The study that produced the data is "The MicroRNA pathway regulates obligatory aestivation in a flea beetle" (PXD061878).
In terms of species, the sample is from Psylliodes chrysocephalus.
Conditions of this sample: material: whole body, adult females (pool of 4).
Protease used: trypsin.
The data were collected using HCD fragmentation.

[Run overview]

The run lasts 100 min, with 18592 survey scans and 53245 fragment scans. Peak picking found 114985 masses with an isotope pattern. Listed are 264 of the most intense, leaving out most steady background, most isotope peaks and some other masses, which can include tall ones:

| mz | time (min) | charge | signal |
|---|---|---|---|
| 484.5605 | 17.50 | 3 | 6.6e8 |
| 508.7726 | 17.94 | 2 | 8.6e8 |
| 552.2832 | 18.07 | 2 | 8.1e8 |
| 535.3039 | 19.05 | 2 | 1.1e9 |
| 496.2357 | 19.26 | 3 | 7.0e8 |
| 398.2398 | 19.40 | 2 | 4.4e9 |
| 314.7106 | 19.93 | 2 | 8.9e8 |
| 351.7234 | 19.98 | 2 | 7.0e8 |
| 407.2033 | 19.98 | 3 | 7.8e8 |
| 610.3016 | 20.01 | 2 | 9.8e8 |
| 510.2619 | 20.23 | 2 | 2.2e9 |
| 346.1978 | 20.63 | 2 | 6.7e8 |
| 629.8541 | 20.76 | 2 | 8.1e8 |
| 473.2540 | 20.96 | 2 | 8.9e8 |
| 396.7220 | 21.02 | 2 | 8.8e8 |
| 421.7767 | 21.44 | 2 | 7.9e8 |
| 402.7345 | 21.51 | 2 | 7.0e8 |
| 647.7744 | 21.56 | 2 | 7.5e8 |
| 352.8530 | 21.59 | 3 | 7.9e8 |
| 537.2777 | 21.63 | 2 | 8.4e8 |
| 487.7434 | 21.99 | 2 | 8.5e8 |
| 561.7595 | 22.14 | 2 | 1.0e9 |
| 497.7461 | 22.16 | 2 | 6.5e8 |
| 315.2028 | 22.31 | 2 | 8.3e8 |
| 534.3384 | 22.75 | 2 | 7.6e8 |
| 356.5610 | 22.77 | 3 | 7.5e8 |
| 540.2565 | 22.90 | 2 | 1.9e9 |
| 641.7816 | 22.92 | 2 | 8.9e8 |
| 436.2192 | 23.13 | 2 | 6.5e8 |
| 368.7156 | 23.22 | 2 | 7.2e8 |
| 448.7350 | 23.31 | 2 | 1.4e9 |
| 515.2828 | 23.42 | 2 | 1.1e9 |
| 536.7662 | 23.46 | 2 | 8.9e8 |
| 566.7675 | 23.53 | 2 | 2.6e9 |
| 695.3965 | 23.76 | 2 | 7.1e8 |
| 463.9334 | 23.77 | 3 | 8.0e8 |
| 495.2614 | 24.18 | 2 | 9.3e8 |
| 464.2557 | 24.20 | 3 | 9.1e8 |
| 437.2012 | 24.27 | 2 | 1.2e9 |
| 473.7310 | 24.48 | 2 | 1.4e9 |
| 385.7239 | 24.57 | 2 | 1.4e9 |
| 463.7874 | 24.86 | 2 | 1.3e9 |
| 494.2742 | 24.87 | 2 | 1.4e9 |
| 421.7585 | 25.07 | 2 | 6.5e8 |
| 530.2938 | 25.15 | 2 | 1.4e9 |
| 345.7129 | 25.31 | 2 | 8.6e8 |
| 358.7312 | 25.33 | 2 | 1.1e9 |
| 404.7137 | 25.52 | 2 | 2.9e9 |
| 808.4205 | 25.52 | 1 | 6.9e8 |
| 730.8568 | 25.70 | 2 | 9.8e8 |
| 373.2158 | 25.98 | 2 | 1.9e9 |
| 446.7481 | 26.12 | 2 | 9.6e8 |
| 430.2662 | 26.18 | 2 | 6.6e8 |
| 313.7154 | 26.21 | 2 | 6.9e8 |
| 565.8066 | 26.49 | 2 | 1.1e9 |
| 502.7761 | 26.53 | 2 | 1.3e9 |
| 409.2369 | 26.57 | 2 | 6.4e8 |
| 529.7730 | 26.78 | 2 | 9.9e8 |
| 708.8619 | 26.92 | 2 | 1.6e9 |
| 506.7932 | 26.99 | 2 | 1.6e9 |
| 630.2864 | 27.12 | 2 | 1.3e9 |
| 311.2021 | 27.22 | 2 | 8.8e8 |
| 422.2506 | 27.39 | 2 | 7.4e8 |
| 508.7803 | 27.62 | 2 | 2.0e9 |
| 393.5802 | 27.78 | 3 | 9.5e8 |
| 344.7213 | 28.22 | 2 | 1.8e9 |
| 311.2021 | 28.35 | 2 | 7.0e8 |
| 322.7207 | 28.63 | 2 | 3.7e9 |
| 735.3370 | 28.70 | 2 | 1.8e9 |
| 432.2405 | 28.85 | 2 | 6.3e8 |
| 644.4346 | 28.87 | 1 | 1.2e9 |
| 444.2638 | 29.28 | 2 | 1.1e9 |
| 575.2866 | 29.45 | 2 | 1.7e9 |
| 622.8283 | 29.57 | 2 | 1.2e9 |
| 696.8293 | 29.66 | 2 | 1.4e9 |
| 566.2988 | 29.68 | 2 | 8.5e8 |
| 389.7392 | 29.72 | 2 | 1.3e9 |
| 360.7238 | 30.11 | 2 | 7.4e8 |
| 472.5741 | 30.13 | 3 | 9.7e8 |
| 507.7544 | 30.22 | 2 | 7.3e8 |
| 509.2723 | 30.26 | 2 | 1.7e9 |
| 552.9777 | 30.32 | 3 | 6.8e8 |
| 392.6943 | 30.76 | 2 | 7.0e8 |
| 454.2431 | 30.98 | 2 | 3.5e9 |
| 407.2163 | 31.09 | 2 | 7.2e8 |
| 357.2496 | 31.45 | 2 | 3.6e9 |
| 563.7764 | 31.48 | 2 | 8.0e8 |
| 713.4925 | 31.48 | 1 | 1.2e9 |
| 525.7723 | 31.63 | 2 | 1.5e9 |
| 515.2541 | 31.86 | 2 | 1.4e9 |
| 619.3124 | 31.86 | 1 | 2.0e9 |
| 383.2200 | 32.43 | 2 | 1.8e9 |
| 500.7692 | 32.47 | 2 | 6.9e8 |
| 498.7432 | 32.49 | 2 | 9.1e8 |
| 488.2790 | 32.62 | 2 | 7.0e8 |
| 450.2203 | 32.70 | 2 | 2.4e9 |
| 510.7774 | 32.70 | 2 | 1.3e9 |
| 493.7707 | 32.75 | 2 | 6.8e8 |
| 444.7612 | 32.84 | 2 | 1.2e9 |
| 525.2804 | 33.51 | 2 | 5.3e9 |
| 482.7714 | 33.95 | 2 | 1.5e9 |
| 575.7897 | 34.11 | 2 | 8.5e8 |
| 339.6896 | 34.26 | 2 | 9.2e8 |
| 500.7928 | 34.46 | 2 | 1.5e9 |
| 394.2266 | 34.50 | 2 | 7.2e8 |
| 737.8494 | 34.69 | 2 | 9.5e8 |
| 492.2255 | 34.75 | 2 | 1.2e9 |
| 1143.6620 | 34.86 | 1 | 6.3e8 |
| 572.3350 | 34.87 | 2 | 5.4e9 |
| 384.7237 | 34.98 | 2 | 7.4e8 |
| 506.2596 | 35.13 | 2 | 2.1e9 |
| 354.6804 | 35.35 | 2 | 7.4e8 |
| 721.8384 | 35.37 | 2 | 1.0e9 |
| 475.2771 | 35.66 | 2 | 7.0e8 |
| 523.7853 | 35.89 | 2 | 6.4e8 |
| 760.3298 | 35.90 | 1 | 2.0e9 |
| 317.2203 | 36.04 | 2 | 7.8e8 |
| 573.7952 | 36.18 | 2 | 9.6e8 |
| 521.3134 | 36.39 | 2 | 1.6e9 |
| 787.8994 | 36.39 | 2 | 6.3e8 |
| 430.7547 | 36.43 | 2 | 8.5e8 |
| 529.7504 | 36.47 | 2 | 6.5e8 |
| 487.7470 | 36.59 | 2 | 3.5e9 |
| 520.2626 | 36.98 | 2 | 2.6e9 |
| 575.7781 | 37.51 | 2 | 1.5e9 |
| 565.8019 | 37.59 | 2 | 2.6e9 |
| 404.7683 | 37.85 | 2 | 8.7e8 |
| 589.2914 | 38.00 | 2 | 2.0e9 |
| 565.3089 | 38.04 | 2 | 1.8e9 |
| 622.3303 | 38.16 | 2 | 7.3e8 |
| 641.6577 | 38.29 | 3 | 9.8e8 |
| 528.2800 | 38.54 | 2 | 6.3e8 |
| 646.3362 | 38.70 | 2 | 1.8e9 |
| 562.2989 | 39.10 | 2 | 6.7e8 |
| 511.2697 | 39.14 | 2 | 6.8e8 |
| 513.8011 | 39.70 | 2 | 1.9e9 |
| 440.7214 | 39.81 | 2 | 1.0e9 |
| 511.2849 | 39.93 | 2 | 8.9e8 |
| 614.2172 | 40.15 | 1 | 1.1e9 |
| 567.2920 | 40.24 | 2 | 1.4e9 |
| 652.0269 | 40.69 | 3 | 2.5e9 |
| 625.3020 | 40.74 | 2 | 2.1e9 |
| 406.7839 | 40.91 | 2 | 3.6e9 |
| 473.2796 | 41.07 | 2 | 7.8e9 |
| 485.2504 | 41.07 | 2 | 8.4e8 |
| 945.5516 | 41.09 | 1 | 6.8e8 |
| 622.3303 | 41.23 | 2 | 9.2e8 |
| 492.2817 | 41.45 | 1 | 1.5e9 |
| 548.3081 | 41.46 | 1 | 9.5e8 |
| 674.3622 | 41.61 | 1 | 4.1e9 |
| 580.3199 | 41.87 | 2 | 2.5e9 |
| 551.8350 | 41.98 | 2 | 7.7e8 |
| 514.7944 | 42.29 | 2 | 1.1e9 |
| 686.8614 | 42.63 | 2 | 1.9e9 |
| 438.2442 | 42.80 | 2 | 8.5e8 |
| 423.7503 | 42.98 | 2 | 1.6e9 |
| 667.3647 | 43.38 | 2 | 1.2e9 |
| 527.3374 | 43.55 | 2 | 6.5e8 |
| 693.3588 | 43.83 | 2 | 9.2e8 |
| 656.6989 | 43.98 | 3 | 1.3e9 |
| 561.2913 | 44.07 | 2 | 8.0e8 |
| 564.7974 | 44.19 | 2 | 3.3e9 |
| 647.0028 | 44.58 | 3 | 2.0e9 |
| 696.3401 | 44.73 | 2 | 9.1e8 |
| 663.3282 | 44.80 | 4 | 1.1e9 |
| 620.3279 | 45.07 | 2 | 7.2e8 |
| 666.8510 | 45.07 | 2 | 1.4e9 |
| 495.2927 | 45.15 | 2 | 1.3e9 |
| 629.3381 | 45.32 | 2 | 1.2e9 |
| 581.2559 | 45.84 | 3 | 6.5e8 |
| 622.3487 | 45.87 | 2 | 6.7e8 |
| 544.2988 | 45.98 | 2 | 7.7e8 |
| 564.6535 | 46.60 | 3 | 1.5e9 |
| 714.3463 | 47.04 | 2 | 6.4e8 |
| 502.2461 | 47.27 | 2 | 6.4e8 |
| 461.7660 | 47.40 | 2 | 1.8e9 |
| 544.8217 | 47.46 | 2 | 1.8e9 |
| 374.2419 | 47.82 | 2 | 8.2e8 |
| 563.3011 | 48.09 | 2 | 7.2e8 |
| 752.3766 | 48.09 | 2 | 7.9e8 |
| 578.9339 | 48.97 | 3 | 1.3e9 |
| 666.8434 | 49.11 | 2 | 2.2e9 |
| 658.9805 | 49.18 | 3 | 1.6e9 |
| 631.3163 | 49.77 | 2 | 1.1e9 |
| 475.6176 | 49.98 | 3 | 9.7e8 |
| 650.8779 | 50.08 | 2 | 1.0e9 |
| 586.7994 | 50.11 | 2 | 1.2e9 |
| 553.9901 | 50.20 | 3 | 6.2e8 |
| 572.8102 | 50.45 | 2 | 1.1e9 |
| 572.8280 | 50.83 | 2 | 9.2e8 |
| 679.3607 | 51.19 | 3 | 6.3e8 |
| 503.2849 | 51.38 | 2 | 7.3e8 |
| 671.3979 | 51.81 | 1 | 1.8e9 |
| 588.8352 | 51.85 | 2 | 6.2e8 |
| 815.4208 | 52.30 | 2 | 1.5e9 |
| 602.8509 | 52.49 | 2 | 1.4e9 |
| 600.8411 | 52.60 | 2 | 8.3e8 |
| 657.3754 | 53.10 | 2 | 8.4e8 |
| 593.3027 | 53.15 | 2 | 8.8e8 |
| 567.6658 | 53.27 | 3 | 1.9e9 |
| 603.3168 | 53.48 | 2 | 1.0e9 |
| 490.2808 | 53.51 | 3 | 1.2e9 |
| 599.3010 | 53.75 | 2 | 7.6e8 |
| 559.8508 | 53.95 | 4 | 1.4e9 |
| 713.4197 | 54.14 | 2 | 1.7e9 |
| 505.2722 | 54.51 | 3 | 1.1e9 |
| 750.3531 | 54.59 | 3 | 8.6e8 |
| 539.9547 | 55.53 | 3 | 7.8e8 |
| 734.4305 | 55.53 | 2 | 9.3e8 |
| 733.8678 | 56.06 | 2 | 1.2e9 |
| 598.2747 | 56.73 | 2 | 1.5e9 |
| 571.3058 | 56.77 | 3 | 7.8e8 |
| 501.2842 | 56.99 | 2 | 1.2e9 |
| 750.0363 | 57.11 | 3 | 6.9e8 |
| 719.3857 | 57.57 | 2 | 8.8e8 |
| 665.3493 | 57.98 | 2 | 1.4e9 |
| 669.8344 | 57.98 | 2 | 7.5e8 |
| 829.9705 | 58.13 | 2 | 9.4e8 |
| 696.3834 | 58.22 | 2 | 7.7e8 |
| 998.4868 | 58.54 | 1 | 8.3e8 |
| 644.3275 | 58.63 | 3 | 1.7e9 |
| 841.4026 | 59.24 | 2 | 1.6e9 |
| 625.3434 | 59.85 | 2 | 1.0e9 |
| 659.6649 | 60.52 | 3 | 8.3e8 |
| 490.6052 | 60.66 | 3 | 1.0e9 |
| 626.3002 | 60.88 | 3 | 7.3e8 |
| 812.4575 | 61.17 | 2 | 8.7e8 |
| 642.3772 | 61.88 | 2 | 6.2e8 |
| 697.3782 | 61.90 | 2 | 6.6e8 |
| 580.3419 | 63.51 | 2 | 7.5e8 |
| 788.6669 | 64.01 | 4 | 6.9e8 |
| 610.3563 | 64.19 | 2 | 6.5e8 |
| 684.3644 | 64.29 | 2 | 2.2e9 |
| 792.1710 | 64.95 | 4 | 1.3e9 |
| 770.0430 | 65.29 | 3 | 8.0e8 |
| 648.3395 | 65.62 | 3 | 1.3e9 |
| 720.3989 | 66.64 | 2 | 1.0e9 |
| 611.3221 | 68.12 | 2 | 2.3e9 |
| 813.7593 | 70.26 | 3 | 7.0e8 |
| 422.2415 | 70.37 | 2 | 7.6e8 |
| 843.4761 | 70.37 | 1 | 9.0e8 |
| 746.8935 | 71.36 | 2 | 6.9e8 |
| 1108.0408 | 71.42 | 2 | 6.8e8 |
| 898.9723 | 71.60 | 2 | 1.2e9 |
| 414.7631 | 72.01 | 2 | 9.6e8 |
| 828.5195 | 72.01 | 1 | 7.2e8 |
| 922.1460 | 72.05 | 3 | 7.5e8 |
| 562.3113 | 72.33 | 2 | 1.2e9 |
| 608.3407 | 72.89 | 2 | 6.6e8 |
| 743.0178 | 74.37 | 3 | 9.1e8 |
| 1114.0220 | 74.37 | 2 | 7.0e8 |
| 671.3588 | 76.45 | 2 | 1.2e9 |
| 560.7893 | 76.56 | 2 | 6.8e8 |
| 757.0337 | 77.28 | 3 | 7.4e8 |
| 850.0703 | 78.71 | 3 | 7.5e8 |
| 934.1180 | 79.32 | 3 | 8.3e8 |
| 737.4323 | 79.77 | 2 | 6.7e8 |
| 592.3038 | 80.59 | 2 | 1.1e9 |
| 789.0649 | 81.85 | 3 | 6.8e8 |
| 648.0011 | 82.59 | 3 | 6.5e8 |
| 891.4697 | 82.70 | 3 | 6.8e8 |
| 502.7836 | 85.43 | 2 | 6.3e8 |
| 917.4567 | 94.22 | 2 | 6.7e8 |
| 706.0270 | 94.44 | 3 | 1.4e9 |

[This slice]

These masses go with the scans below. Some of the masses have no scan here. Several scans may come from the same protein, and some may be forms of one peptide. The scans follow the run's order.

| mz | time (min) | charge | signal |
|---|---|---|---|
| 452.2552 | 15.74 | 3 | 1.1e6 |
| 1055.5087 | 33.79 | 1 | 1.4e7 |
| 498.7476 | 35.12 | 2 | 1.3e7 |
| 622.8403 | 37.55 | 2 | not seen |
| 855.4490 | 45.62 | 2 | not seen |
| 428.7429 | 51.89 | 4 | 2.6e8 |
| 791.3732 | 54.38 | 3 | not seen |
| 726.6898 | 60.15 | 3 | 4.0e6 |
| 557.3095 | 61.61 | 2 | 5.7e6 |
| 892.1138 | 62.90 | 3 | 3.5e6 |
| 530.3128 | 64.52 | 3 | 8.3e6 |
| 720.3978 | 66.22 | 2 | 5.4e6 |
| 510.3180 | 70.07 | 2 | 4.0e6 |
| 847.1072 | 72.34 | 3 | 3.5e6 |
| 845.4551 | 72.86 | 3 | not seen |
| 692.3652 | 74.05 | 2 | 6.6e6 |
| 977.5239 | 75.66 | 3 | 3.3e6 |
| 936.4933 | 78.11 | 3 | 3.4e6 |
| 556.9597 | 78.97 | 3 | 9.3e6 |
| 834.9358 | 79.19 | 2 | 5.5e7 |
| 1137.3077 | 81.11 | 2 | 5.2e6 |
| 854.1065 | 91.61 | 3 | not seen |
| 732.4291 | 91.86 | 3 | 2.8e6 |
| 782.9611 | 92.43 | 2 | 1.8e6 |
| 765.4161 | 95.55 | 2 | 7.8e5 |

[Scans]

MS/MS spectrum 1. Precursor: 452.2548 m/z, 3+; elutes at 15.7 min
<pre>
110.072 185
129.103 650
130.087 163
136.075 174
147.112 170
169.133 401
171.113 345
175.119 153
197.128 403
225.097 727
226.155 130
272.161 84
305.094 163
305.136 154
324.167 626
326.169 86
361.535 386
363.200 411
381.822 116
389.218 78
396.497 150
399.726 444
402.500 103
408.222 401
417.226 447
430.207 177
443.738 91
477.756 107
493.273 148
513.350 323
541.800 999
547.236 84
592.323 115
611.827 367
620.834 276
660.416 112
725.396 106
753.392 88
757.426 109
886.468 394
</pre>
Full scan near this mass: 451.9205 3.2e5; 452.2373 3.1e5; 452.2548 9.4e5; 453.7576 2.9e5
Plausible peptides:
  LGTPVETQRPQK with an M+1 precursor, 99%
Ions assigned:
- 147.11: y1
- 757.43: y6
- 886.47: y7
- 443.74: y7^2
- 493.27: y8^2
- 541.80: y9^2
- 361.54: y9^3
- 592.32: y10^2
- 620.83: y11^2
- 171.11: b2
- 272.16: b3
- 129.10: y1-H2O
- 130.09: y1-NH3
- 611.83: y11-H2O^2
- 326.17: internal PVE

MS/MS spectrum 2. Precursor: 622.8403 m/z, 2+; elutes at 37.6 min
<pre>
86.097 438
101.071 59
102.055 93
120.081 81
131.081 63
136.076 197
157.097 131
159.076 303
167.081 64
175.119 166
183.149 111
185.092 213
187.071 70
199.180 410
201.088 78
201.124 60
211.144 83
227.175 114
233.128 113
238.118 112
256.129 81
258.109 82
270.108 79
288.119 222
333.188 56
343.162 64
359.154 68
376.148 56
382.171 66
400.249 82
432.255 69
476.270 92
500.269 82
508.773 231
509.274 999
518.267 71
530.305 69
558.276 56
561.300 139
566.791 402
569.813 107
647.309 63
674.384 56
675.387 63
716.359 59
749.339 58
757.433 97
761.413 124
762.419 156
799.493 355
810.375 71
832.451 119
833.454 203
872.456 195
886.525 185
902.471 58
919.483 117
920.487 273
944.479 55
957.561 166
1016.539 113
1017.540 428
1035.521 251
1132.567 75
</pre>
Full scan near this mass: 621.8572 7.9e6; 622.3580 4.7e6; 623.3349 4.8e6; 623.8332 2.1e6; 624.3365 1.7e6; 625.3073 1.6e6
Plausible peptides:
  TGEASPLIDTIK, 90%
Ions assigned:
- 476.27: y4
- 799.49: y7
- 400.25: y7^2
- 886.53: y8
- 957.56: y9
- 159.08: b2
- 288.12: b3
- 359.15: b4
- 270.11: b3-H2O
- 131.08: a2
- 238.12: internal ASP-H2O
- 256.13: internal ASP
- 258.11: internal GEA
- 86.10: L/I immonium
- 102.06: E immonium
Probable second peptide in the scan: LIPSASIEVTGR, charge 2, m/z 621.86; its peaks: y1 175.12, b2 227.18, y3 333.19, y4 432.26, y5 561.30, y6 674.38, y7 761.41, y8 832.45, y9 919.48, y10 1016.54

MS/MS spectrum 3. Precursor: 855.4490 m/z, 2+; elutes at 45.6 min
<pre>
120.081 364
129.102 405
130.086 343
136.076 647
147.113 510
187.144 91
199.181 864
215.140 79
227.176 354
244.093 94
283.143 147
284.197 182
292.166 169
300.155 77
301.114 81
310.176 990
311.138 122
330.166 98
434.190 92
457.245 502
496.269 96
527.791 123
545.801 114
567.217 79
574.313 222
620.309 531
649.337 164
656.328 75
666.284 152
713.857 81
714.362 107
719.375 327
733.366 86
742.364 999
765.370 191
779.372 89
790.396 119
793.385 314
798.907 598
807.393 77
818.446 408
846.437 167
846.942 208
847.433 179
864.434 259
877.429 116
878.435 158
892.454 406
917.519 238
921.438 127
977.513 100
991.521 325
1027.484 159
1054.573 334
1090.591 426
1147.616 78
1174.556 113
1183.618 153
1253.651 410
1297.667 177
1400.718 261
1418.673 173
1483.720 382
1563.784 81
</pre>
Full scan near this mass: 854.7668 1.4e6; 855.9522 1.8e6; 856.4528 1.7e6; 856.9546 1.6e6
Plausible peptides:
  ILGENEHVVVYFYK, 99%
Ions assigned:
- 147.11: y1
- 310.18: y2
- 457.25: y3
- 620.31: y4
- 719.38: y5
- 818.45: y6
- 917.52: y7
- 1054.57: y8
- 527.79: y8^2
- 1183.62: y9
- 1297.67: y10
- 649.34: y10^2
- 713.86: y11^2
- 1483.72: y12
- 742.36: y12^2
- 798.91: y13^2
- 227.18: b2
- 284.20: b3
- 656.33: b6
- 793.39: b7
- 892.45: b8
- 991.52: b9
- 496.27: b9^2
- 1090.59: b10
- 545.80: b10^2
- 1253.65: b11
- 1400.72: b12
- 1563.78: b13
- 129.10: y1-H2O
- 130.09: y1-NH3
- 292.17: y2-H2O
- 733.37: y12-H2O^2
- 790.40: y13-NH3^2
- 199.18: a2
- 846.44: precursor-H2O^2
- 846.94: precursor-NH3^2
- 244.09: internal EN
- 283.14: internal YF-CO
- 300.16: internal LGE
- 301.11: internal GEN
- 311.14: internal YF
- 120.08: F immonium
- 136.08: Y immonium
- 714.36: y11^2+i

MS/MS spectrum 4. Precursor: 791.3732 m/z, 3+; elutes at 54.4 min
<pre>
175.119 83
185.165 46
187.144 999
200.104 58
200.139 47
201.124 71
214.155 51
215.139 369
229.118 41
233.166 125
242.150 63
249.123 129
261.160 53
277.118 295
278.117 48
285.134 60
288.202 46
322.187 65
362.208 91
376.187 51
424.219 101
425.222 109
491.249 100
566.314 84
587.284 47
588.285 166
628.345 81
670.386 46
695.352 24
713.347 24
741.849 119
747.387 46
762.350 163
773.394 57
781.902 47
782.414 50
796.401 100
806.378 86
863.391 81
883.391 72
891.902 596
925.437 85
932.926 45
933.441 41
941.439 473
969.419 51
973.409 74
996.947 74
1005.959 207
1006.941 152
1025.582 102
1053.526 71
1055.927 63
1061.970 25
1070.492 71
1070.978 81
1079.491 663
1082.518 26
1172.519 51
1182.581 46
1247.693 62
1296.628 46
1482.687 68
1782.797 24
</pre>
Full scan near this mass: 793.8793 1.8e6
Plausible peptides:
  TIFEVGNEGNEEKETEMIFR, 99%
Ions assigned:
- 175.12: y1
- 322.19: y2
- 566.31: y4
- 695.35: y5
- 796.40: y6
- 925.44: y7
- 1182.58: y9
- 1482.69: y12
- 741.85: y12^2
- 806.38: y13^2
- 863.39: y14^2
- 1782.80: y15
- 891.90: y15^2
- 941.44: y16^2
- 1005.96: y17^2
- 1079.49: y18^2
- 215.14: b2
- 362.21: b3
- 491.25: b4
- 969.42: b17^2
- 883.39: y15-NH3^2
- 932.93: y16-NH3^2
- 996.95: y17-H2O^2
- 1070.49: y18-H2O^2
- 1070.98: y18-NH3^2
- 1172.52: b11-H2O
- 187.14: a2
- 201.12: internal EV-CO
- 229.12: internal EV
- 233.17: internal IF-CO
- 249.12: internal FE-CO
- 261.16: internal IF
- 277.12: internal FE
- 376.19: internal FEV

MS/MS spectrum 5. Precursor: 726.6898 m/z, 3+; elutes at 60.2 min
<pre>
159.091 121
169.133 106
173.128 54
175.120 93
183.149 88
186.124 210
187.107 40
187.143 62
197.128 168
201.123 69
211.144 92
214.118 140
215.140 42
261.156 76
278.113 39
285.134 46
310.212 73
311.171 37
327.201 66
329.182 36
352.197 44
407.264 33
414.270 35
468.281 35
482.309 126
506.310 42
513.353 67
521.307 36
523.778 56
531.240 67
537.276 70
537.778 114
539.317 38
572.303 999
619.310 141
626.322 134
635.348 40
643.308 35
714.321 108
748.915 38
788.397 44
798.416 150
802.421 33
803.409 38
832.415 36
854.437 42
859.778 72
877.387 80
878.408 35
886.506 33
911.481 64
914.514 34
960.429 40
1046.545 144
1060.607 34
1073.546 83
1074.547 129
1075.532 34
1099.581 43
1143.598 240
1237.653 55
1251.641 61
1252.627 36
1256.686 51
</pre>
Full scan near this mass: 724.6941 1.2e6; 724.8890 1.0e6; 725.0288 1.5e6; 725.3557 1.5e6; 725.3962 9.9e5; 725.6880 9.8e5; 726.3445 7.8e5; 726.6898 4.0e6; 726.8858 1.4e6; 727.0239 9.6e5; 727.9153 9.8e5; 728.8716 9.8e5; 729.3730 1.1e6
Plausible peptides:
  HFTVGGDYTTSTIYNFINK, 90%
Ions assigned:
- 261.16: y2
- 521.31: y4
- 635.35: y5
- 798.42: y6
- 1099.58: y9
- 285.13: b2
- 714.32: b7
- 877.39: b8
- 960.43: b9-H2O
- 531.24: b10-H2O^2
Probable second peptide in the scan: VPLPPFTGQPMLR, charge 2, m/z 726.91; its peaks: y1 175.12, b2 197.13, b3 310.21, b4 407.26, y7 802.42, y9 1046.55, y10 1143.60, y11 1256.69

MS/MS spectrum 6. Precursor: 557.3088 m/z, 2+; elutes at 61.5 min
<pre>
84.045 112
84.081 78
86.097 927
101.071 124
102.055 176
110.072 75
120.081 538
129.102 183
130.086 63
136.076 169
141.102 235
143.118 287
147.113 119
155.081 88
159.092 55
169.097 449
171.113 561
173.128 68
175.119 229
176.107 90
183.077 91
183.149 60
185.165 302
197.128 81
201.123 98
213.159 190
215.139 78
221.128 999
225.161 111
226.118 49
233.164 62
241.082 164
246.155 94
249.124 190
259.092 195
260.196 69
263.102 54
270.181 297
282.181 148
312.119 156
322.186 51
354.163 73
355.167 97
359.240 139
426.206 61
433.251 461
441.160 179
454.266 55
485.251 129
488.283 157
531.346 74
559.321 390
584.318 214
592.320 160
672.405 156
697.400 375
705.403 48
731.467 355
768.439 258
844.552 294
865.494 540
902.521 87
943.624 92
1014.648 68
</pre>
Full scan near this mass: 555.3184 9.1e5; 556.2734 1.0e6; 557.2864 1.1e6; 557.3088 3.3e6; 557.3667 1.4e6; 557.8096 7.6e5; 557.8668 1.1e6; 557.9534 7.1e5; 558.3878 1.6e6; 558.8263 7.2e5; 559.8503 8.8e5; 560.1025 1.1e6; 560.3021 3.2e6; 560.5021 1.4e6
Plausible peptides:
  TFPALVYFR, 99%
Ions assigned:
- 175.12: y1
- 322.19: y2
- 485.25: y3
- 584.32: y4
- 697.40: y5
- 768.44: y6
- 865.49: y7
- 433.25: y7^2
- 249.12: b2
- 221.13: a2
- 141.10: internal PA-CO
- 169.10: internal PA
- 185.17: internal LV-CO
- 213.16: internal LV
- 282.18: internal PAL
- 86.10: L/I immonium
- 120.08: F immonium
- 136.08: Y immonium
Probable second peptide in the scan: VAVLSLTGIIK, charge 2, m/z 557.37; its peaks: y1 147.11, b2 171.11, y2 260.20, b3 270.18, y5 531.35, y7 731.47, y8 844.55, y9 943.62

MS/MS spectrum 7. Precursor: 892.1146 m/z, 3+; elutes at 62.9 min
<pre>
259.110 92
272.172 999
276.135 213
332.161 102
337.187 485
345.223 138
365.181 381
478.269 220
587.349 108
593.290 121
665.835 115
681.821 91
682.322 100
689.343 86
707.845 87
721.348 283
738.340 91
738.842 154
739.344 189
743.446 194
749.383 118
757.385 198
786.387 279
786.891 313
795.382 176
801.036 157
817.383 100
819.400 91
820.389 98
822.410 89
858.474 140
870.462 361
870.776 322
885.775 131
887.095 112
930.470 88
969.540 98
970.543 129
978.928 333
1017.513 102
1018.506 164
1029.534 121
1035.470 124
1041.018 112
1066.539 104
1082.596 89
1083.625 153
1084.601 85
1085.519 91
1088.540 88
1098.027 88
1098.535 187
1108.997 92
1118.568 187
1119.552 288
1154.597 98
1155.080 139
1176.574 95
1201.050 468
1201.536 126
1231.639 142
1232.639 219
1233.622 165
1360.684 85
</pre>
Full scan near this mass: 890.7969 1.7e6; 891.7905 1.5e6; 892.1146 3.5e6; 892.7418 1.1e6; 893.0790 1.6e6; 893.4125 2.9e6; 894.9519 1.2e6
Plausible peptides: none found

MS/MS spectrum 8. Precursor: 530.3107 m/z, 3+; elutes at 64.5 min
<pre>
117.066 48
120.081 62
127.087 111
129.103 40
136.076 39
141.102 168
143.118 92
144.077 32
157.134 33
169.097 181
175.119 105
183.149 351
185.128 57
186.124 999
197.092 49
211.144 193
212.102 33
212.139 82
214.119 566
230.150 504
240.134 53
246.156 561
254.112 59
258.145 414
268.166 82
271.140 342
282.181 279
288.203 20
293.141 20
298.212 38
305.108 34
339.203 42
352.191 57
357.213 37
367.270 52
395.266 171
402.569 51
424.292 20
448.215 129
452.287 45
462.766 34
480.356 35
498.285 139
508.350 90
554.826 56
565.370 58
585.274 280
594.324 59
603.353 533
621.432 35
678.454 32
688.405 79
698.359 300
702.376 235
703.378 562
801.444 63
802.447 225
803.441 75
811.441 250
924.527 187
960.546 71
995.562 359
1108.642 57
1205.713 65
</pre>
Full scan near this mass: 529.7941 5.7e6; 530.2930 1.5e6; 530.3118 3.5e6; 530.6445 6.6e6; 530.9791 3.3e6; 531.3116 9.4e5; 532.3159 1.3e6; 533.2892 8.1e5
Plausible peptides:
  NVGLPIALLLHSDAR, 99%
Ions assigned:
- 175.12: y1
- 246.16: y2
- 448.22: y4
- 585.27: y5
- 293.14: y5^2
- 698.36: y6
- 811.44: y7
- 924.53: y8
- 462.77: y8^2
- 995.56: y9
- 498.29: y9^2
- 1108.64: y10
- 554.83: y10^2
- 603.35: y11^2
- 688.41: y13^2
- 214.12: b2
- 271.14: b3
- 197.09: b2-NH3
- 254.11: b3-NH3
- 186.12: a2
- 157.13: internal IA-CO
- 183.15: internal LP-CO
- 185.13: internal IA
- 211.14: internal LP
- 268.17: internal GLP
- 282.18: internal PIA
- 298.21: internal IAL
- 395.27: internal LPIA
- 508.35: internal PIALL
- 621.43: internal PIALLL

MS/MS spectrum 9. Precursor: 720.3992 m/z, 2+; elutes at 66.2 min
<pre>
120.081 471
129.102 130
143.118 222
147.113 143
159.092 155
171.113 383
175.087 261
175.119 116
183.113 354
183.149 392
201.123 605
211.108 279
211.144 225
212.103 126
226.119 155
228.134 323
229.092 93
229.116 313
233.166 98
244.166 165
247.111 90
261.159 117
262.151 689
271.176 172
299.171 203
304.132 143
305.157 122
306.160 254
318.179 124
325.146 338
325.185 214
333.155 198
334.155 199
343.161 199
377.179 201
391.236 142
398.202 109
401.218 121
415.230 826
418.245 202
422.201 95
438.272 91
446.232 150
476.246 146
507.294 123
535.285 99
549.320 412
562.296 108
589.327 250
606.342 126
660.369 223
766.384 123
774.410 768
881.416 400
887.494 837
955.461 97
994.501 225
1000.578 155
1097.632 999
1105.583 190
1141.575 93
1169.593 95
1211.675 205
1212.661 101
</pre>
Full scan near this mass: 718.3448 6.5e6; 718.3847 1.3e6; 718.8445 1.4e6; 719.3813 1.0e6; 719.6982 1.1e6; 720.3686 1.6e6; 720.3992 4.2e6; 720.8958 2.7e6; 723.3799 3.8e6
Plausible peptides:
  EVNPILNALVDSR, 99%
Ions assigned:
- 175.12: y1
- 262.15: y2
- 377.18: y3
- 476.25: y4
- 589.33: y5
- 660.37: y6
- 774.41: y7
- 887.49: y8
- 1000.58: y9
- 1097.63: y10
- 549.32: y10^2
- 1211.68: y11
- 606.34: y11^2
- 229.12: b2
- 343.16: b3
- 211.11: b2-H2O
- 422.20: b4-H2O
- 535.29: b5-H2O
- 201.12: a2
- 183.15: internal PI-CO
- 211.14: internal PI
- 212.10: internal NP
- 228.13: internal LN
- 299.17: internal LNA
- 325.19: internal NPI
- 438.27: internal NPIL

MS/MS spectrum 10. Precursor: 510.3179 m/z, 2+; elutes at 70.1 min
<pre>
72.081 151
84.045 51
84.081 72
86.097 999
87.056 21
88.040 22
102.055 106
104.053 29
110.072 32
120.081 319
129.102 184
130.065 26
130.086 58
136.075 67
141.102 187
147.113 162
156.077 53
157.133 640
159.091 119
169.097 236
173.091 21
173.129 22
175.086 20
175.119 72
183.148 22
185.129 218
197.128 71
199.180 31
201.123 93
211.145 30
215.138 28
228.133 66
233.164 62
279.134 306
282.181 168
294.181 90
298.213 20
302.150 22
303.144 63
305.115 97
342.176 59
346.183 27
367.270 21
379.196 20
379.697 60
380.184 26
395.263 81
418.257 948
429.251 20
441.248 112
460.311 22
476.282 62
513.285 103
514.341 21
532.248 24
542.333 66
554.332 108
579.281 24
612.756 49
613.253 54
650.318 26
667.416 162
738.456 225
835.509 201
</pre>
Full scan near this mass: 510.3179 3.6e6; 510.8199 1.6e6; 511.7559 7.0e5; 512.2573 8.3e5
Plausible peptides:
  ALPAILFFK, 99%
Ions assigned:
- 147.11: y1
- 294.18: y2
- 441.25: y3
- 554.33: y4
- 667.42: y5
- 738.46: y6
- 835.51: y7
- 418.26: y7^2
- 185.13: b2
- 282.18: b3
- 129.10: y1-H2O
- 130.09: y1-NH3
- 157.13: a2
- 141.10: internal PA-CO
- 169.10: internal PA
- 183.15: internal LP-CO
- 211.15: internal LP
- 298.21: internal AIL
- 395.26: internal LPAI
- 542.33: internal PAILF
- 84.08: K-NH3 immonium
- 86.10: L/I immonium
- 120.08: F immonium

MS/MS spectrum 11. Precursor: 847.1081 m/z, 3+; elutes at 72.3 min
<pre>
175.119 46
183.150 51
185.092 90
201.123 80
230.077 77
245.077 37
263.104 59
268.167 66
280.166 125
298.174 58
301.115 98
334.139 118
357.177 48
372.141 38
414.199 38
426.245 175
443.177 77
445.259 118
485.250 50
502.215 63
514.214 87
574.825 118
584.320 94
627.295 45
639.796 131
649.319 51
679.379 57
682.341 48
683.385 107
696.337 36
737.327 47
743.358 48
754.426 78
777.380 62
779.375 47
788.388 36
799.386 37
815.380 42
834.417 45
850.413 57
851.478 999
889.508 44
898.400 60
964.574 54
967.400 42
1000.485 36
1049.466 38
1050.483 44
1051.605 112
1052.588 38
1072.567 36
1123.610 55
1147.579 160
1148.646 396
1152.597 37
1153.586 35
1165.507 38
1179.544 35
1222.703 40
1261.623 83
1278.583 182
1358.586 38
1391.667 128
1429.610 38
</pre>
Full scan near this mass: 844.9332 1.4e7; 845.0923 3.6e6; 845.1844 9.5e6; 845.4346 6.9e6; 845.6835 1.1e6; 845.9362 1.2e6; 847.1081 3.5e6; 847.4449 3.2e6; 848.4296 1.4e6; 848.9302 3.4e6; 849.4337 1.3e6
Plausible peptides:
  ISDEGIQKEYDLPSLPAVVFYR, 99%
Ions assigned:
- 175.12: y1
- 485.25: y3
- 584.32: y4
- 683.39: y5
- 754.43: y6
- 851.48: y7
- 426.25: y7^2
- 964.57: y8
- 1051.61: y9
- 1148.65: y10
- 574.83: y10^2
- 201.12: b2
- 502.22: b5
- 743.36: b7
- 1000.49: b9
- 1278.58: b11
- 639.80: b11^2
- 1391.67: b12
- 696.34: b12^2
- 788.39: b14^2
- 779.38: b14-H2O^2
- 185.09: internal PS
- 245.08: internal DE
- 268.17: internal PAV
- 280.17: internal LPS-H2O
- 298.17: internal LPS
Probable second peptide in the scan: DGGAILSAVQSLAAC[Carbamidomethyl]TQPEDSHWK, charge 3, m/z 847.74; its peaks: b3 230.08, b4 301.12, b5 414.20, y7 898.40, y11 1358.59, y12 1429.61

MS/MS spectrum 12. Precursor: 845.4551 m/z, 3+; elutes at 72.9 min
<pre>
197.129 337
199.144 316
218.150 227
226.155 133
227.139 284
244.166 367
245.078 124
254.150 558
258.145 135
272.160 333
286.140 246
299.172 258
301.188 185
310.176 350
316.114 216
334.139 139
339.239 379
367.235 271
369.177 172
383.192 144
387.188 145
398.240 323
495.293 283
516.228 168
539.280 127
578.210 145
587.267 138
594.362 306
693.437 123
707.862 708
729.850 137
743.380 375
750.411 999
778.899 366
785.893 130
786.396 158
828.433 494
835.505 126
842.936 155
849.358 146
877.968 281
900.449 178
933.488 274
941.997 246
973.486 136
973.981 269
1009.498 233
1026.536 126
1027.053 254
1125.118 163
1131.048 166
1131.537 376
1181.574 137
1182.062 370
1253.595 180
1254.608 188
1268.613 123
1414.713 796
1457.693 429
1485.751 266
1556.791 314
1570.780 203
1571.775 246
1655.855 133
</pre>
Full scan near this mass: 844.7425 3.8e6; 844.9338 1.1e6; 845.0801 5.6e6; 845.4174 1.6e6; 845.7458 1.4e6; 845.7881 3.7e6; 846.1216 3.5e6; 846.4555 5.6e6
Plausible peptides:
  DGLPVGIQVVAAPYQDHLC[Carbamidomethyl]IAVAK, 99%
Ions assigned:
- 218.15: y2
- 1026.54: y9
- 1414.71: y12
- 707.86: y12^2
- 1485.75: y13
- 743.38: y13^2
- 1556.79: y14
- 778.90: y14^2
- 1655.86: y15
- 828.43: y15^2
- 877.97: y16^2
- 942.00: y17^2
- 1027.05: y19^2
- 1125.12: y21^2
- 750.41: y21^3
- 286.14: b3
- 383.19: b4
- 539.28: b6
- 933.49: y17-NH3^2
- 258.15: a3
- 254.15: internal PVG
- 299.17: internal GIQ
- 367.24: internal GLPV
- 398.24: internal VGIQ
- 495.29: internal PVGIQ
- 594.36: internal PVGIQV

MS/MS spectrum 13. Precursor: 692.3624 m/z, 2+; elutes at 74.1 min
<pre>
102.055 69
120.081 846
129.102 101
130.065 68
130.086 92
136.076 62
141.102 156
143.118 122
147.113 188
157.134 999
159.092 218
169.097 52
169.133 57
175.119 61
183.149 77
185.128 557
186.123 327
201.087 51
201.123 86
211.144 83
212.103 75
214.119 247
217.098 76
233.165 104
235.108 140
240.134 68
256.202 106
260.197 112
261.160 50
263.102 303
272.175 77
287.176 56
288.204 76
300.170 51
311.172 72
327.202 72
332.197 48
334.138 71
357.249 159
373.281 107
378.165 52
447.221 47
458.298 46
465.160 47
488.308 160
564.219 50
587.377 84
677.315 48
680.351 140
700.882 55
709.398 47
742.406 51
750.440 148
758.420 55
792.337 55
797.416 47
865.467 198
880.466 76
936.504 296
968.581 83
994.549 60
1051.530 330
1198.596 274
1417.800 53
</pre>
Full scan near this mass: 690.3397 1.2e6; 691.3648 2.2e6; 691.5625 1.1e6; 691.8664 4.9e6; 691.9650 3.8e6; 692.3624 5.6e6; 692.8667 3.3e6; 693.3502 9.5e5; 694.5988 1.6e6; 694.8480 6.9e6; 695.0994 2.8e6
Plausible peptides:
  ALFDADYVDLIK with an M+1 precursor, 99%
Ions assigned:
- 147.11: y1
- 260.20: y2
- 373.28: y3
- 488.31: y4
- 587.38: y5
- 750.44: y6
- 865.47: y7
- 936.50: y8
- 1051.53: y9
- 1198.60: y10
- 185.13: b2
- 332.20: b3
- 447.22: b4
- 129.10: y1-H2O
- 130.09: y1-NH3
- 157.13: a2
- 233.17: internal LF-CO
- 235.11: internal FD-CO
- 261.16: internal LF
- 263.10: internal FD
- 334.14: internal FDA
- 378.17: internal DYV
- 465.16: internal DADY
- 120.08: F immonium
- 136.08: Y immonium

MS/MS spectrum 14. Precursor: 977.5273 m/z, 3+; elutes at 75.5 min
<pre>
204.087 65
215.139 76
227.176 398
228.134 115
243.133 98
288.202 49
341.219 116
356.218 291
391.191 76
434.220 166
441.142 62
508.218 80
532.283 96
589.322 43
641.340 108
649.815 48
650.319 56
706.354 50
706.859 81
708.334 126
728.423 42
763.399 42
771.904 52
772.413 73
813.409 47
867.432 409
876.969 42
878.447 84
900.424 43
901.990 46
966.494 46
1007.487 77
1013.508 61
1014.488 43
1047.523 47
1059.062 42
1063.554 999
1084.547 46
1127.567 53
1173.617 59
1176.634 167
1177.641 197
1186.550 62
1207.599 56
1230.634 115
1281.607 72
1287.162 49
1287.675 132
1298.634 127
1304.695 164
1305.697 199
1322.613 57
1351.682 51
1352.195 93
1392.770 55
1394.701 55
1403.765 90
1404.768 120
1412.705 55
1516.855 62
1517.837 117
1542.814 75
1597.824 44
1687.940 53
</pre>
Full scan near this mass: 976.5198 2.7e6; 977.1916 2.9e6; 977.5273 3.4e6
Plausible peptides:
  IIELNNDSN[Deamidated]IDGILVQLPVPEHISER with an M+2 precursor, 45%
  IIELNNDSNIDGILVQ[Deamidated]LPVPEHISER with an M+2 precursor, 15%
  IIELNN[Deamidated]DSNIDGILVQLPVPEHISER with an M+2 precursor, 15%
  IIELN[Deamidated]NDSNIDGILVQLPVPEHISER with an M+2 precursor, 10%
Ions assigned, assuming the first:
- 391.19: y3
- 641.34: y5
- 867.43: y7
- 434.22: y7^2
- 966.49: y8
- 1063.55: y9
- 532.28: y9^2
- 1176.63: y10
- 1304.70: y11
- 1403.77: y12
- 1516.86: y13
- 1059.06: y19^2
- 1173.62: y21^2
- 1230.63: y22^2
- 1287.16: y23^2
- 1351.68: y24^2
- 227.18: b2
- 356.22: b3
- 1014.49: b9
- 1127.57: b10
- 1412.71: b13
- 1287.68: y11-NH3
- 1281.61: b12-H2O
- 1394.70: b13-H2O
- 215.14: internal IE-CO
- 228.13: internal LN
- 243.13: internal IE
- 341.22: internal LVQ
- 1177.64: y10+i
- 1305.70: y11+i
- 1352.20: y24^2+i
- 1404.77: y12+i

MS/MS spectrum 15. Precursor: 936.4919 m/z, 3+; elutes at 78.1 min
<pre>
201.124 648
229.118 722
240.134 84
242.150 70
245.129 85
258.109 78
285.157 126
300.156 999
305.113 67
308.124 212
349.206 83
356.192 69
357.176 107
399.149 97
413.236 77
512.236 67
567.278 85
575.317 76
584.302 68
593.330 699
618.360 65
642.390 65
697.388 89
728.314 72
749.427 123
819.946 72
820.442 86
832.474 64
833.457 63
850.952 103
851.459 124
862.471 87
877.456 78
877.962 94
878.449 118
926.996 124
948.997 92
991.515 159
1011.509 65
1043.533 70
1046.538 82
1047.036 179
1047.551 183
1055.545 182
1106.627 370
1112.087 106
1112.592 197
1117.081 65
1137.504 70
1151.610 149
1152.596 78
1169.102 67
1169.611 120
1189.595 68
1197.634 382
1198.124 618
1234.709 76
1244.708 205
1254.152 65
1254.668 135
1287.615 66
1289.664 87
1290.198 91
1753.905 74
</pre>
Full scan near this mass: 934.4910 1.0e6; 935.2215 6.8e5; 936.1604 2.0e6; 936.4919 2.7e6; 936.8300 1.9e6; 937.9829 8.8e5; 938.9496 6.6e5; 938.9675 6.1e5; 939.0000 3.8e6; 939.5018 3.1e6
Plausible peptides:
  DIAIGNIQEVDFQEKPFLGVPFTTK with an M+1 precursor, 99%
Ions assigned:
- 349.21: y3
- 593.33: y5
- 749.43: y7
- 1106.63: y10
- 1234.71: y11
- 819.95: y14^2
- 1753.91: y15
- 877.46: y15^2
- 927.00: y16^2
- 991.52: y17^2
- 1055.55: y18^2
- 1112.09: y19^2
- 1169.10: y20^2
- 1197.63: y21^2
- 1254.15: y22^2
- 1289.66: y23^2
- 229.12: b2
- 300.16: b3
- 413.24: b4
- 584.30: b6
- 697.39: b7
- 575.32: y5-H2O
- 1046.54: y18-H2O^2
- 1047.04: y18-NH3^2
- 567.28: b6-NH3
- 201.12: a2
- 242.15: internal IQ
- 245.13: internal PF
- 258.11: internal QE
- 285.16: internal IGN
- 356.19: internal NIQ
- 357.18: internal QEV
- 820.44: y14^2+i
- 877.96: y15^2+i
- 1112.59: y19^2+i
- 1169.61: y20^2+i

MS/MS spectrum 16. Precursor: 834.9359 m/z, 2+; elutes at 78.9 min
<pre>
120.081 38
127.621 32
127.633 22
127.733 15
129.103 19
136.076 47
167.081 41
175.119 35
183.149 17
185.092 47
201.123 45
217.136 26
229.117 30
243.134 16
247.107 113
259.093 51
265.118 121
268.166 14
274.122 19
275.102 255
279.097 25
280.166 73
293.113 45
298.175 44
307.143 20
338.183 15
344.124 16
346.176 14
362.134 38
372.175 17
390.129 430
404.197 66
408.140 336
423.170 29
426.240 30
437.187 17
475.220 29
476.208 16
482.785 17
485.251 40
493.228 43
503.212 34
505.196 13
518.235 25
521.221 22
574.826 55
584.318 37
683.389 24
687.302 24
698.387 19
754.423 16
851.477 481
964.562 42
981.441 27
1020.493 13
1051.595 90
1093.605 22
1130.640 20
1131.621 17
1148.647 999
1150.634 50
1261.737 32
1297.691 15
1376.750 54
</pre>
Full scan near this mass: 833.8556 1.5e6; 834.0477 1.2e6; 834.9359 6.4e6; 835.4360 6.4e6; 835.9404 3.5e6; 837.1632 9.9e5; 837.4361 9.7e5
Against scan 11, this peptide measures about 870.45 Da lighter. The peaks in common include that scan's y5, y6, y7, y7^2, y8, y9, y10 and y10^2. Moved by the same mass: scan 11's b11 to 408.14 (b3 here), b12 to 521.22 (b4 here).
Plausible peptides:
  EYDLPSLPAVVFYR, 99%
Ions assigned:
- 175.12: y1
- 338.18: y2
- 485.25: y3
- 584.32: y4
- 683.39: y5
- 754.42: y6
- 851.48: y7
- 426.24: y7^2
- 964.56: y8
- 482.79: y8^2
- 1051.60: y9
- 1148.65: y10
- 574.83: y10^2
- 1261.74: y11
- 1376.75: y12
- 293.11: b2
- 408.14: b3
- 521.22: b4
- 1130.64: y10-H2O
- 1131.62: y10-NH3
- 275.10: b2-H2O
- 390.13: b3-H2O
- 503.21: b4-H2O
- 687.30: b6-H2O
- 265.12: a2
- 493.23: a4
- 167.08: internal PS-H2O
- 185.09: internal PS
- 201.12: internal SL
- 229.12: internal DL
- 268.17: internal PAV
- 279.10: internal YD
- 280.17: internal LPS-H2O
- 298.18: internal LPS
- 120.08: F immonium
- 136.08: Y immonium

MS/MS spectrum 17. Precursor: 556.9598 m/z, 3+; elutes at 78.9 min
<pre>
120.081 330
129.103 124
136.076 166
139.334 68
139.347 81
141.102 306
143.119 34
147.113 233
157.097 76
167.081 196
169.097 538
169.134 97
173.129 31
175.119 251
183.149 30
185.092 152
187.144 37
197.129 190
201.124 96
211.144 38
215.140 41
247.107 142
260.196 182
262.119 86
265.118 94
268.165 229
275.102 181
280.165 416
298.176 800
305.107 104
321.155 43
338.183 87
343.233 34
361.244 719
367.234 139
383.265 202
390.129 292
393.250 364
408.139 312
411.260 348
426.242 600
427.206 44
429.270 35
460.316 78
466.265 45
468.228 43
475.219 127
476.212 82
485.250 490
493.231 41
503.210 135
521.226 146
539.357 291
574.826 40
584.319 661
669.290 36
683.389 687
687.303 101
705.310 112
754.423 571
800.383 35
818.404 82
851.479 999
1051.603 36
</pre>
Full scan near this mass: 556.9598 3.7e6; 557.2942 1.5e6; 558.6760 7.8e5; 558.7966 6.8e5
Same neutral mass as scan 16, at another charge and at about the same time. Recurring here: that scan's y3, y4, y5, y6, y7, y7^2, y9 and y10^2.
Plausible peptides:
  EYDLPSLPAVVFYR, 99%
Ions assigned:
- 175.12: y1
- 338.18: y2
- 485.25: y3
- 584.32: y4
- 683.39: y5
- 754.42: y6
- 851.48: y7
- 426.24: y7^2
- 1051.60: y9
- 574.83: y10^2
- 408.14: b3
- 521.23: b4
- 705.31: b6
- 321.16: y2-NH3
- 468.23: y3-NH3
- 275.10: b2-H2O
- 390.13: b3-H2O
- 503.21: b4-H2O
- 687.30: b6-H2O
- 800.38: b7-H2O
- 265.12: a2
- 493.23: a4
- 141.10: internal PA-CO
- 157.10: internal PS-CO
- 167.08: internal PS-H2O
- 169.10: internal PA
- 173.13: internal SL-CO
- 183.15: internal LP-CO
- 185.09: internal PS
- 201.12: internal SL
- 211.14: internal LP
- 268.17: internal PAV
- 280.17: internal LPS-H2O
- 298.18: internal LPS
- 367.23: internal PAVV
- 411.26: internal LPSL
- 466.27: internal PSLPA
- 120.08: F immonium
- 136.08: Y immonium

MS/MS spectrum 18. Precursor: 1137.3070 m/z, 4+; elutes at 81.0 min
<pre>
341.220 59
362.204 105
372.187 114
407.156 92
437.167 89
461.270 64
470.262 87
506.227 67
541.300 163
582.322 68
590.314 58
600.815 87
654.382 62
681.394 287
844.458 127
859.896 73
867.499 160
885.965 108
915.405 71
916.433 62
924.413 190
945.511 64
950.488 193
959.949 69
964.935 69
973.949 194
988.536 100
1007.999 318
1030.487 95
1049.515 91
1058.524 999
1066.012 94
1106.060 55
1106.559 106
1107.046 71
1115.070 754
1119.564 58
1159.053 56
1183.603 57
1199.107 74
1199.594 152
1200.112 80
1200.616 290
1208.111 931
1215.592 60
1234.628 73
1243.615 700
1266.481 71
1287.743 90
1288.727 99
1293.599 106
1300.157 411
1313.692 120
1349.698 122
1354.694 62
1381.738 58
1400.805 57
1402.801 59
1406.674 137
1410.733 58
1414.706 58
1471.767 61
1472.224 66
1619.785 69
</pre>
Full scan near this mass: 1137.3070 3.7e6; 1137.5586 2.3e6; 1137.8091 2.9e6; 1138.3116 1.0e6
Plausible peptides:
  NKEPLVYTGDIEDEDEVLAWLTDENTLEIPDRIEEVNTK with an M+1 precursor, 99%
Ions assigned:
- 362.20: y3
- 461.27: y4
- 590.31: y5
- 988.54: y8
- 1200.62: y10
- 600.82: y10^2
- 1313.69: y11
- 885.97: y15^2
- 950.49: y16^2
- 1008.00: y17^2
- 1058.52: y18^2
- 1115.07: y19^2
- 1208.11: y20^2
- 1243.62: y21^2
- 1300.16: y22^2
- 1349.70: y23^2
- 372.19: b3
- 582.32: b5
- 681.39: b6
- 844.46: b7
- 945.51: b8
- 859.90: b15^2
- 924.41: b16^2
- 973.95: b17^2
- 1030.49: b18^2
- 1066.01: b19^2
- 1159.05: b20^2
- 1215.59: b21^2
- 1183.60: y10-NH3
- 1049.52: y18-H2O^2
- 1106.06: y19-H2O^2
- 1106.56: y19-NH3^2
- 1199.11: y20-H2O^2
- 1199.59: y20-NH3^2
- 1234.63: y21-H2O^2
- 915.41: b16-H2O^2
- 964.94: b17-H2O^2
- 437.17: internal YTGD

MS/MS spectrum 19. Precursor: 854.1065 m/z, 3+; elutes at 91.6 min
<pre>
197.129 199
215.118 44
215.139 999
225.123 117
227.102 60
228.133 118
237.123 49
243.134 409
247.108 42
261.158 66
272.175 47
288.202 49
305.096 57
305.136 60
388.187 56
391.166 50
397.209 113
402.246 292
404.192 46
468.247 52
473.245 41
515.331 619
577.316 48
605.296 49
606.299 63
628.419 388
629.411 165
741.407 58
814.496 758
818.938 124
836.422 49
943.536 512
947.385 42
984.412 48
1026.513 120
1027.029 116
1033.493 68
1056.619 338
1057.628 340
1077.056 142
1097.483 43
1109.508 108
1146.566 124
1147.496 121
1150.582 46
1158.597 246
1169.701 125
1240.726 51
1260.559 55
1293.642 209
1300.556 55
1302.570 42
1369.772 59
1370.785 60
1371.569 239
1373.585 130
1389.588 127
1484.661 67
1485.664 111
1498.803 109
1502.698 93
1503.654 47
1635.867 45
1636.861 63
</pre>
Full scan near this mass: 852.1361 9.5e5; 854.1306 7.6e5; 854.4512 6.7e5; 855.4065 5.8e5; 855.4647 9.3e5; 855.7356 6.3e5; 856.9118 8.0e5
Plausible peptides:
  EIYTGDLMHEEAILEWILNLR with an M+2 precursor, 99%
Ions assigned:
- 288.20: y2
- 402.25: y3
- 515.33: y4
- 628.42: y5
- 814.50: y6
- 943.54: y7
- 1056.62: y8
- 1169.70: y9
- 1240.73: y10
- 1369.77: y11
- 1498.80: y12
- 1635.87: y13
- 1026.51: y17^2
- 1077.06: y18^2
- 1158.60: y19^2
- 243.13: b2
- 1389.59: b12
- 1502.70: b13
- 741.41: y12-NH3^2
- 225.12: b2-H2O
- 388.19: b3-H2O
- 1300.56: b11-H2O
- 1371.57: b12-H2O
- 1484.66: b13-H2O
- 215.14: a2
- 228.13: internal LN
- 1057.63: y8+i
- 1370.79: y11+i
- 1485.66: b13-H2O+i
- 1636.86: y13+i

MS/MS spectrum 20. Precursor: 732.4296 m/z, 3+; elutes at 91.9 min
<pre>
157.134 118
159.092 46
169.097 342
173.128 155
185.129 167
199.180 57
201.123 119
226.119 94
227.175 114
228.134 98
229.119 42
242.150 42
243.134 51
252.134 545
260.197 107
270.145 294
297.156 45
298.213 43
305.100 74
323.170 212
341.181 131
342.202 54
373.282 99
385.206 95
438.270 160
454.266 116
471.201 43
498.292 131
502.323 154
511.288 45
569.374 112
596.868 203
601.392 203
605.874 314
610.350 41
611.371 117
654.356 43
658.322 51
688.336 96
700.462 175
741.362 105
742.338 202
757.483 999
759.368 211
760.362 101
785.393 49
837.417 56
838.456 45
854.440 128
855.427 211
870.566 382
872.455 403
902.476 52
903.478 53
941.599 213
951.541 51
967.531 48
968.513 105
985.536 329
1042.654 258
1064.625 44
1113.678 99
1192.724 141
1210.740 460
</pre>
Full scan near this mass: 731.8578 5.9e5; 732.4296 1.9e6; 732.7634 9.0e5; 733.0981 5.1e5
Plausible peptides:
  LALNMDTLIPATALGVVELIK, 99%
Ions assigned:
- 260.20: y2
- 373.28: y3
- 502.32: y4
- 601.39: y5
- 700.46: y6
- 757.48: y7
- 870.57: y8
- 941.60: y9
- 1042.65: y10
- 1113.68: y11
- 1210.74: y12
- 605.87: y12^2
- 185.13: b2
- 298.21: b3
- 658.32: b6
- 759.37: b7
- 872.46: b8
- 985.54: b9
- 1192.72: y12-H2O
- 596.87: y12-H2O^2
- 741.36: b7-H2O
- 742.34: b7-NH3
- 854.44: b8-H2O
- 855.43: b8-NH3
- 967.53: b9-H2O
- 968.51: b9-NH3
- 157.13: a2
- 169.10: internal PA
- 199.18: internal LI-CO
- 201.12: internal VE-CO
- 227.18: internal LI
- 228.13: internal LN
- 229.12: internal VE
- 242.15: internal ALG
- 243.13: internal EL
- 252.13: internal PAT-H2O
- 270.15: internal PAT
- 341.18: internal PATA
- 342.20: internal VEL
- 385.21: internal GVVE
- 454.27: internal PATAL
- 511.29: internal PATALG

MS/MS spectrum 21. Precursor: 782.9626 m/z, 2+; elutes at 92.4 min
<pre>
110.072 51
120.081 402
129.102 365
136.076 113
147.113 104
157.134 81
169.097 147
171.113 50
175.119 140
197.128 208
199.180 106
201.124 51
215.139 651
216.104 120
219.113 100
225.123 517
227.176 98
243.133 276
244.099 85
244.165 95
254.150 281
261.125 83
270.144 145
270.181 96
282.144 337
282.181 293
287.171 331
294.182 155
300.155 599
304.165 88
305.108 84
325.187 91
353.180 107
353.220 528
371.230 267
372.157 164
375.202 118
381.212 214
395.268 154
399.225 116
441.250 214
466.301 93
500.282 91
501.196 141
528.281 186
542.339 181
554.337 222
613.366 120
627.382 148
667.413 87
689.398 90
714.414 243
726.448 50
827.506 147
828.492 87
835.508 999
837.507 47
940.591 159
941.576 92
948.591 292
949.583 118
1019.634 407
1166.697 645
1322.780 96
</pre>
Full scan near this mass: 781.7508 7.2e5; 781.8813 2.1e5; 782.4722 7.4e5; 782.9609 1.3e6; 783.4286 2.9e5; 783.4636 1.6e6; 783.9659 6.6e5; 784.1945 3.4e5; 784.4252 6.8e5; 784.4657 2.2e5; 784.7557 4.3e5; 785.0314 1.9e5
Relative to scan 10, this peptide measures about 545.29 Da heavier. Recurring here: that scan's y1, y2, y3, y4, y5 and y7.
Plausible peptides:
  ELGVFALPAILFFK, 99%
Ions assigned:
- 147.11: y1
- 294.18: y2
- 441.25: y3
- 554.34: y4
- 667.41: y5
- 835.51: y7
- 948.59: y8
- 1019.63: y9
- 1166.70: y10
- 1322.78: y12
- 243.13: b2
- 300.16: b3
- 399.23: b4
- 129.10: y1-H2O
- 225.12: b2-H2O
- 282.14: b3-H2O
- 381.21: b4-H2O
- 528.28: b5-H2O
- 215.14: a2
- 371.23: a4
- 169.10: internal PA
- 171.11: internal LG
- 199.18: internal IL-CO
- 219.11: internal FA
- 227.18: internal IL
- 270.18: internal LGV
- 282.18: internal ALP
- 304.17: internal GVF
- 353.22: internal ALPA
- 375.20: internal GVFA
- 395.27: internal LPAI
- 689.40: internal PAILFF
- 120.08: F immonium

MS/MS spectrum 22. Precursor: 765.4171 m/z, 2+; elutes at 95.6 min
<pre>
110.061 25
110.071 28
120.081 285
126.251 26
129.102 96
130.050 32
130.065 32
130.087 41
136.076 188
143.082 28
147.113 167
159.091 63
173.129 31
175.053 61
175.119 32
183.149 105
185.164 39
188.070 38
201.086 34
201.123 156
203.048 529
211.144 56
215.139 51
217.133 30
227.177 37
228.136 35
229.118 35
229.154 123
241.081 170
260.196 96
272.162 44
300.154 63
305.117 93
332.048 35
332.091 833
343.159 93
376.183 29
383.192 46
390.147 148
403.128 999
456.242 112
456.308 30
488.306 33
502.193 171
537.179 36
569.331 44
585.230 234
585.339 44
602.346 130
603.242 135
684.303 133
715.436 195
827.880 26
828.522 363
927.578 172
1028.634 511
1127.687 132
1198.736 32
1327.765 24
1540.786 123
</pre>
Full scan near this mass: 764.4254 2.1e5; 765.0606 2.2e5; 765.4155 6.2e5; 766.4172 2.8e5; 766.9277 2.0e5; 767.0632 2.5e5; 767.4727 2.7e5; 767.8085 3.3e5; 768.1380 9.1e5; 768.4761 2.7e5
Plausible peptides:
  [Acetyl]-C[Carbamidomethyl]EAVTVILNDILK, 99%
Ions assigned:
- 147.11: y1
- 260.20: y2
- 488.31: y4
- 602.35: y5
- 715.44: y6
- 828.52: y7
- 927.58: y8
- 1028.63: y9
- 1127.69: y10
- 1198.74: y11
- 1327.77: y12
- 203.05: b1
- 332.09: b2
- 403.13: b3
- 502.19: b4
- 603.24: b5
- 129.10: y1-H2O
- 130.09: y1-NH3
- 585.23: b5-H2O
- 684.30: b6-H2O
- 175.05: a1
- 173.13: internal VT-CO
- 201.09: internal EA
- 201.12: internal VT
- 227.18: internal IL
- 228.14: internal LN
- 229.12: internal DI
- 272.16: internal AVT
- 300.15: internal EAV
- 343.16: internal LND
- 456.24: internal ILND

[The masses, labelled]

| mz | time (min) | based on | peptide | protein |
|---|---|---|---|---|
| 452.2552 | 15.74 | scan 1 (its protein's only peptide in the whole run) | LGTPVETQRPQK with an M+1 precursor | Cysteine and histidine-rich domain-containing protein (A0A9P0CKL3) (rests on one peptide) |
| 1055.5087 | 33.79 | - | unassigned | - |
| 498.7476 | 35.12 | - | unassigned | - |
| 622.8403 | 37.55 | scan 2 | TGEASPLIDTIK | Amidase domain-containing protein (A0A9P0CU73) |
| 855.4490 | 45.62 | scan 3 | ILGENEHVVVYFYK | Thioredoxin domain-containing protein (A0A9P0DBS1) |
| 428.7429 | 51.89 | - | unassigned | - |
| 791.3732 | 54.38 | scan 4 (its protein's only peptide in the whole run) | TIFEVGNEGNEEKETEMIFR | Protein sleepless (A0A9P0GIP3) (rests on one peptide) |
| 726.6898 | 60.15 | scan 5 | HFTVGGDYTTSTIYNFINK | Amidase domain-containing protein (A0A9P0CU73) |
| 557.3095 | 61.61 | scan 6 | TFPALVYFR | Thioredoxin domain-containing protein (A0A9P0DBS1) |
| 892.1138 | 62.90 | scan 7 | unassigned | - |
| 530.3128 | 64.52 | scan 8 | NVGLPIALLLHSDAR | methenyltetrahydrofolate cyclohydrolase (A0A9P0GE35) |
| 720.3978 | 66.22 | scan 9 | EVNPILNALVDSR | Amidase domain-containing protein (A0A9P0CU73) |
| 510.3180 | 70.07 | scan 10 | ALPAILFFK | Thioredoxin domain-containing protein (A0A9P0DBS1) |
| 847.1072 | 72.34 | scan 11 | ISDEGIQKEYDLPSLPAVVFYR | Thioredoxin domain-containing protein (A0A9P0DBS1) |
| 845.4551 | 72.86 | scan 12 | DGLPVGIQVVAAPYQDHLC[Carbamidomethyl]IAVAK | Amidase domain-containing protein (A0A9P0CU73) |
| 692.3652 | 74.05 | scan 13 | ALFDADYVDLIK with an M+1 precursor | Amidase domain-containing protein (A0A9P0CU73) |
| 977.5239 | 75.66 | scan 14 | IIELNNDSN[Deamidated]IDGILVQLPVPEHISER with an M+2 precursor (uncertain) | methenyltetrahydrofolate cyclohydrolase (A0A9P0GE35) |
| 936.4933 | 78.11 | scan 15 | DIAIGNIQEVDFQEKPFLGVPFTTK with an M+1 precursor | Amidase domain-containing protein (A0A9P0CU73) |
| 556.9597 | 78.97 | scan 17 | EYDLPSLPAVVFYR | Thioredoxin domain-containing protein (A0A9P0DBS1) |
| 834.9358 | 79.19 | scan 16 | EYDLPSLPAVVFYR | Thioredoxin domain-containing protein (A0A9P0DBS1) |
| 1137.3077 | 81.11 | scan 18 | NKEPLVYTGDIEDEDEVLAWLTDENTLEIPDRIEEVNTK with an M+1 precursor | Thioredoxin domain-containing protein (A0A9P0DBS1) |
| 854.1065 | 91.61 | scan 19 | EIYTGDLMHEEAILEWILNLR with an M+2 precursor | Thioredoxin domain-containing protein (A0A9P0DBS1) |
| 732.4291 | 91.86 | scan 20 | LALNMDTLIPATALGVVELIK | methenyltetrahydrofolate cyclohydrolase (A0A9P0GE35) |
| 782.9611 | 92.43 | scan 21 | ELGVFALPAILFFK | Thioredoxin domain-containing protein (A0A9P0DBS1) |
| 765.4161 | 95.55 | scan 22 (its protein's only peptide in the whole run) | [Acetyl]-C[Carbamidomethyl]EAVTVILNDILK | Mediator of RNA polymerase II transcription subunit 23 (A0A9P0G7M5) (rests on one peptide) |

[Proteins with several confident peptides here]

- Scans 2, 5, 9, 12, 13 and 15: 6 peptides of Amidase domain-containing protein (PSYICH_LOCUS7365, A0A9P0CU73). These scans cover residues 99-111, 125-149, 171-182, 427-457 and 533-556 of its 572 residues.
- Scans 3, 6, 10, 11, 16, 17, 18, 19 and 21: 8 peptides of Thioredoxin domain-containing protein (PSYICH_LOCUS13822, A0A9P0DBS1). These scans cover residues 754-792, 797-810, 840-861, 866-886, 1168-1181 and 1387-1395 of its 1681 residues.
- Scans 8, 14 and 20: 3 peptides of methenyltetrahydrofolate cyclohydrolase (PSYICH_LOCUS10215, A0A9P0GE35). These scans cover residues 120-145, 168-188 and 207-221 of its 339 residues.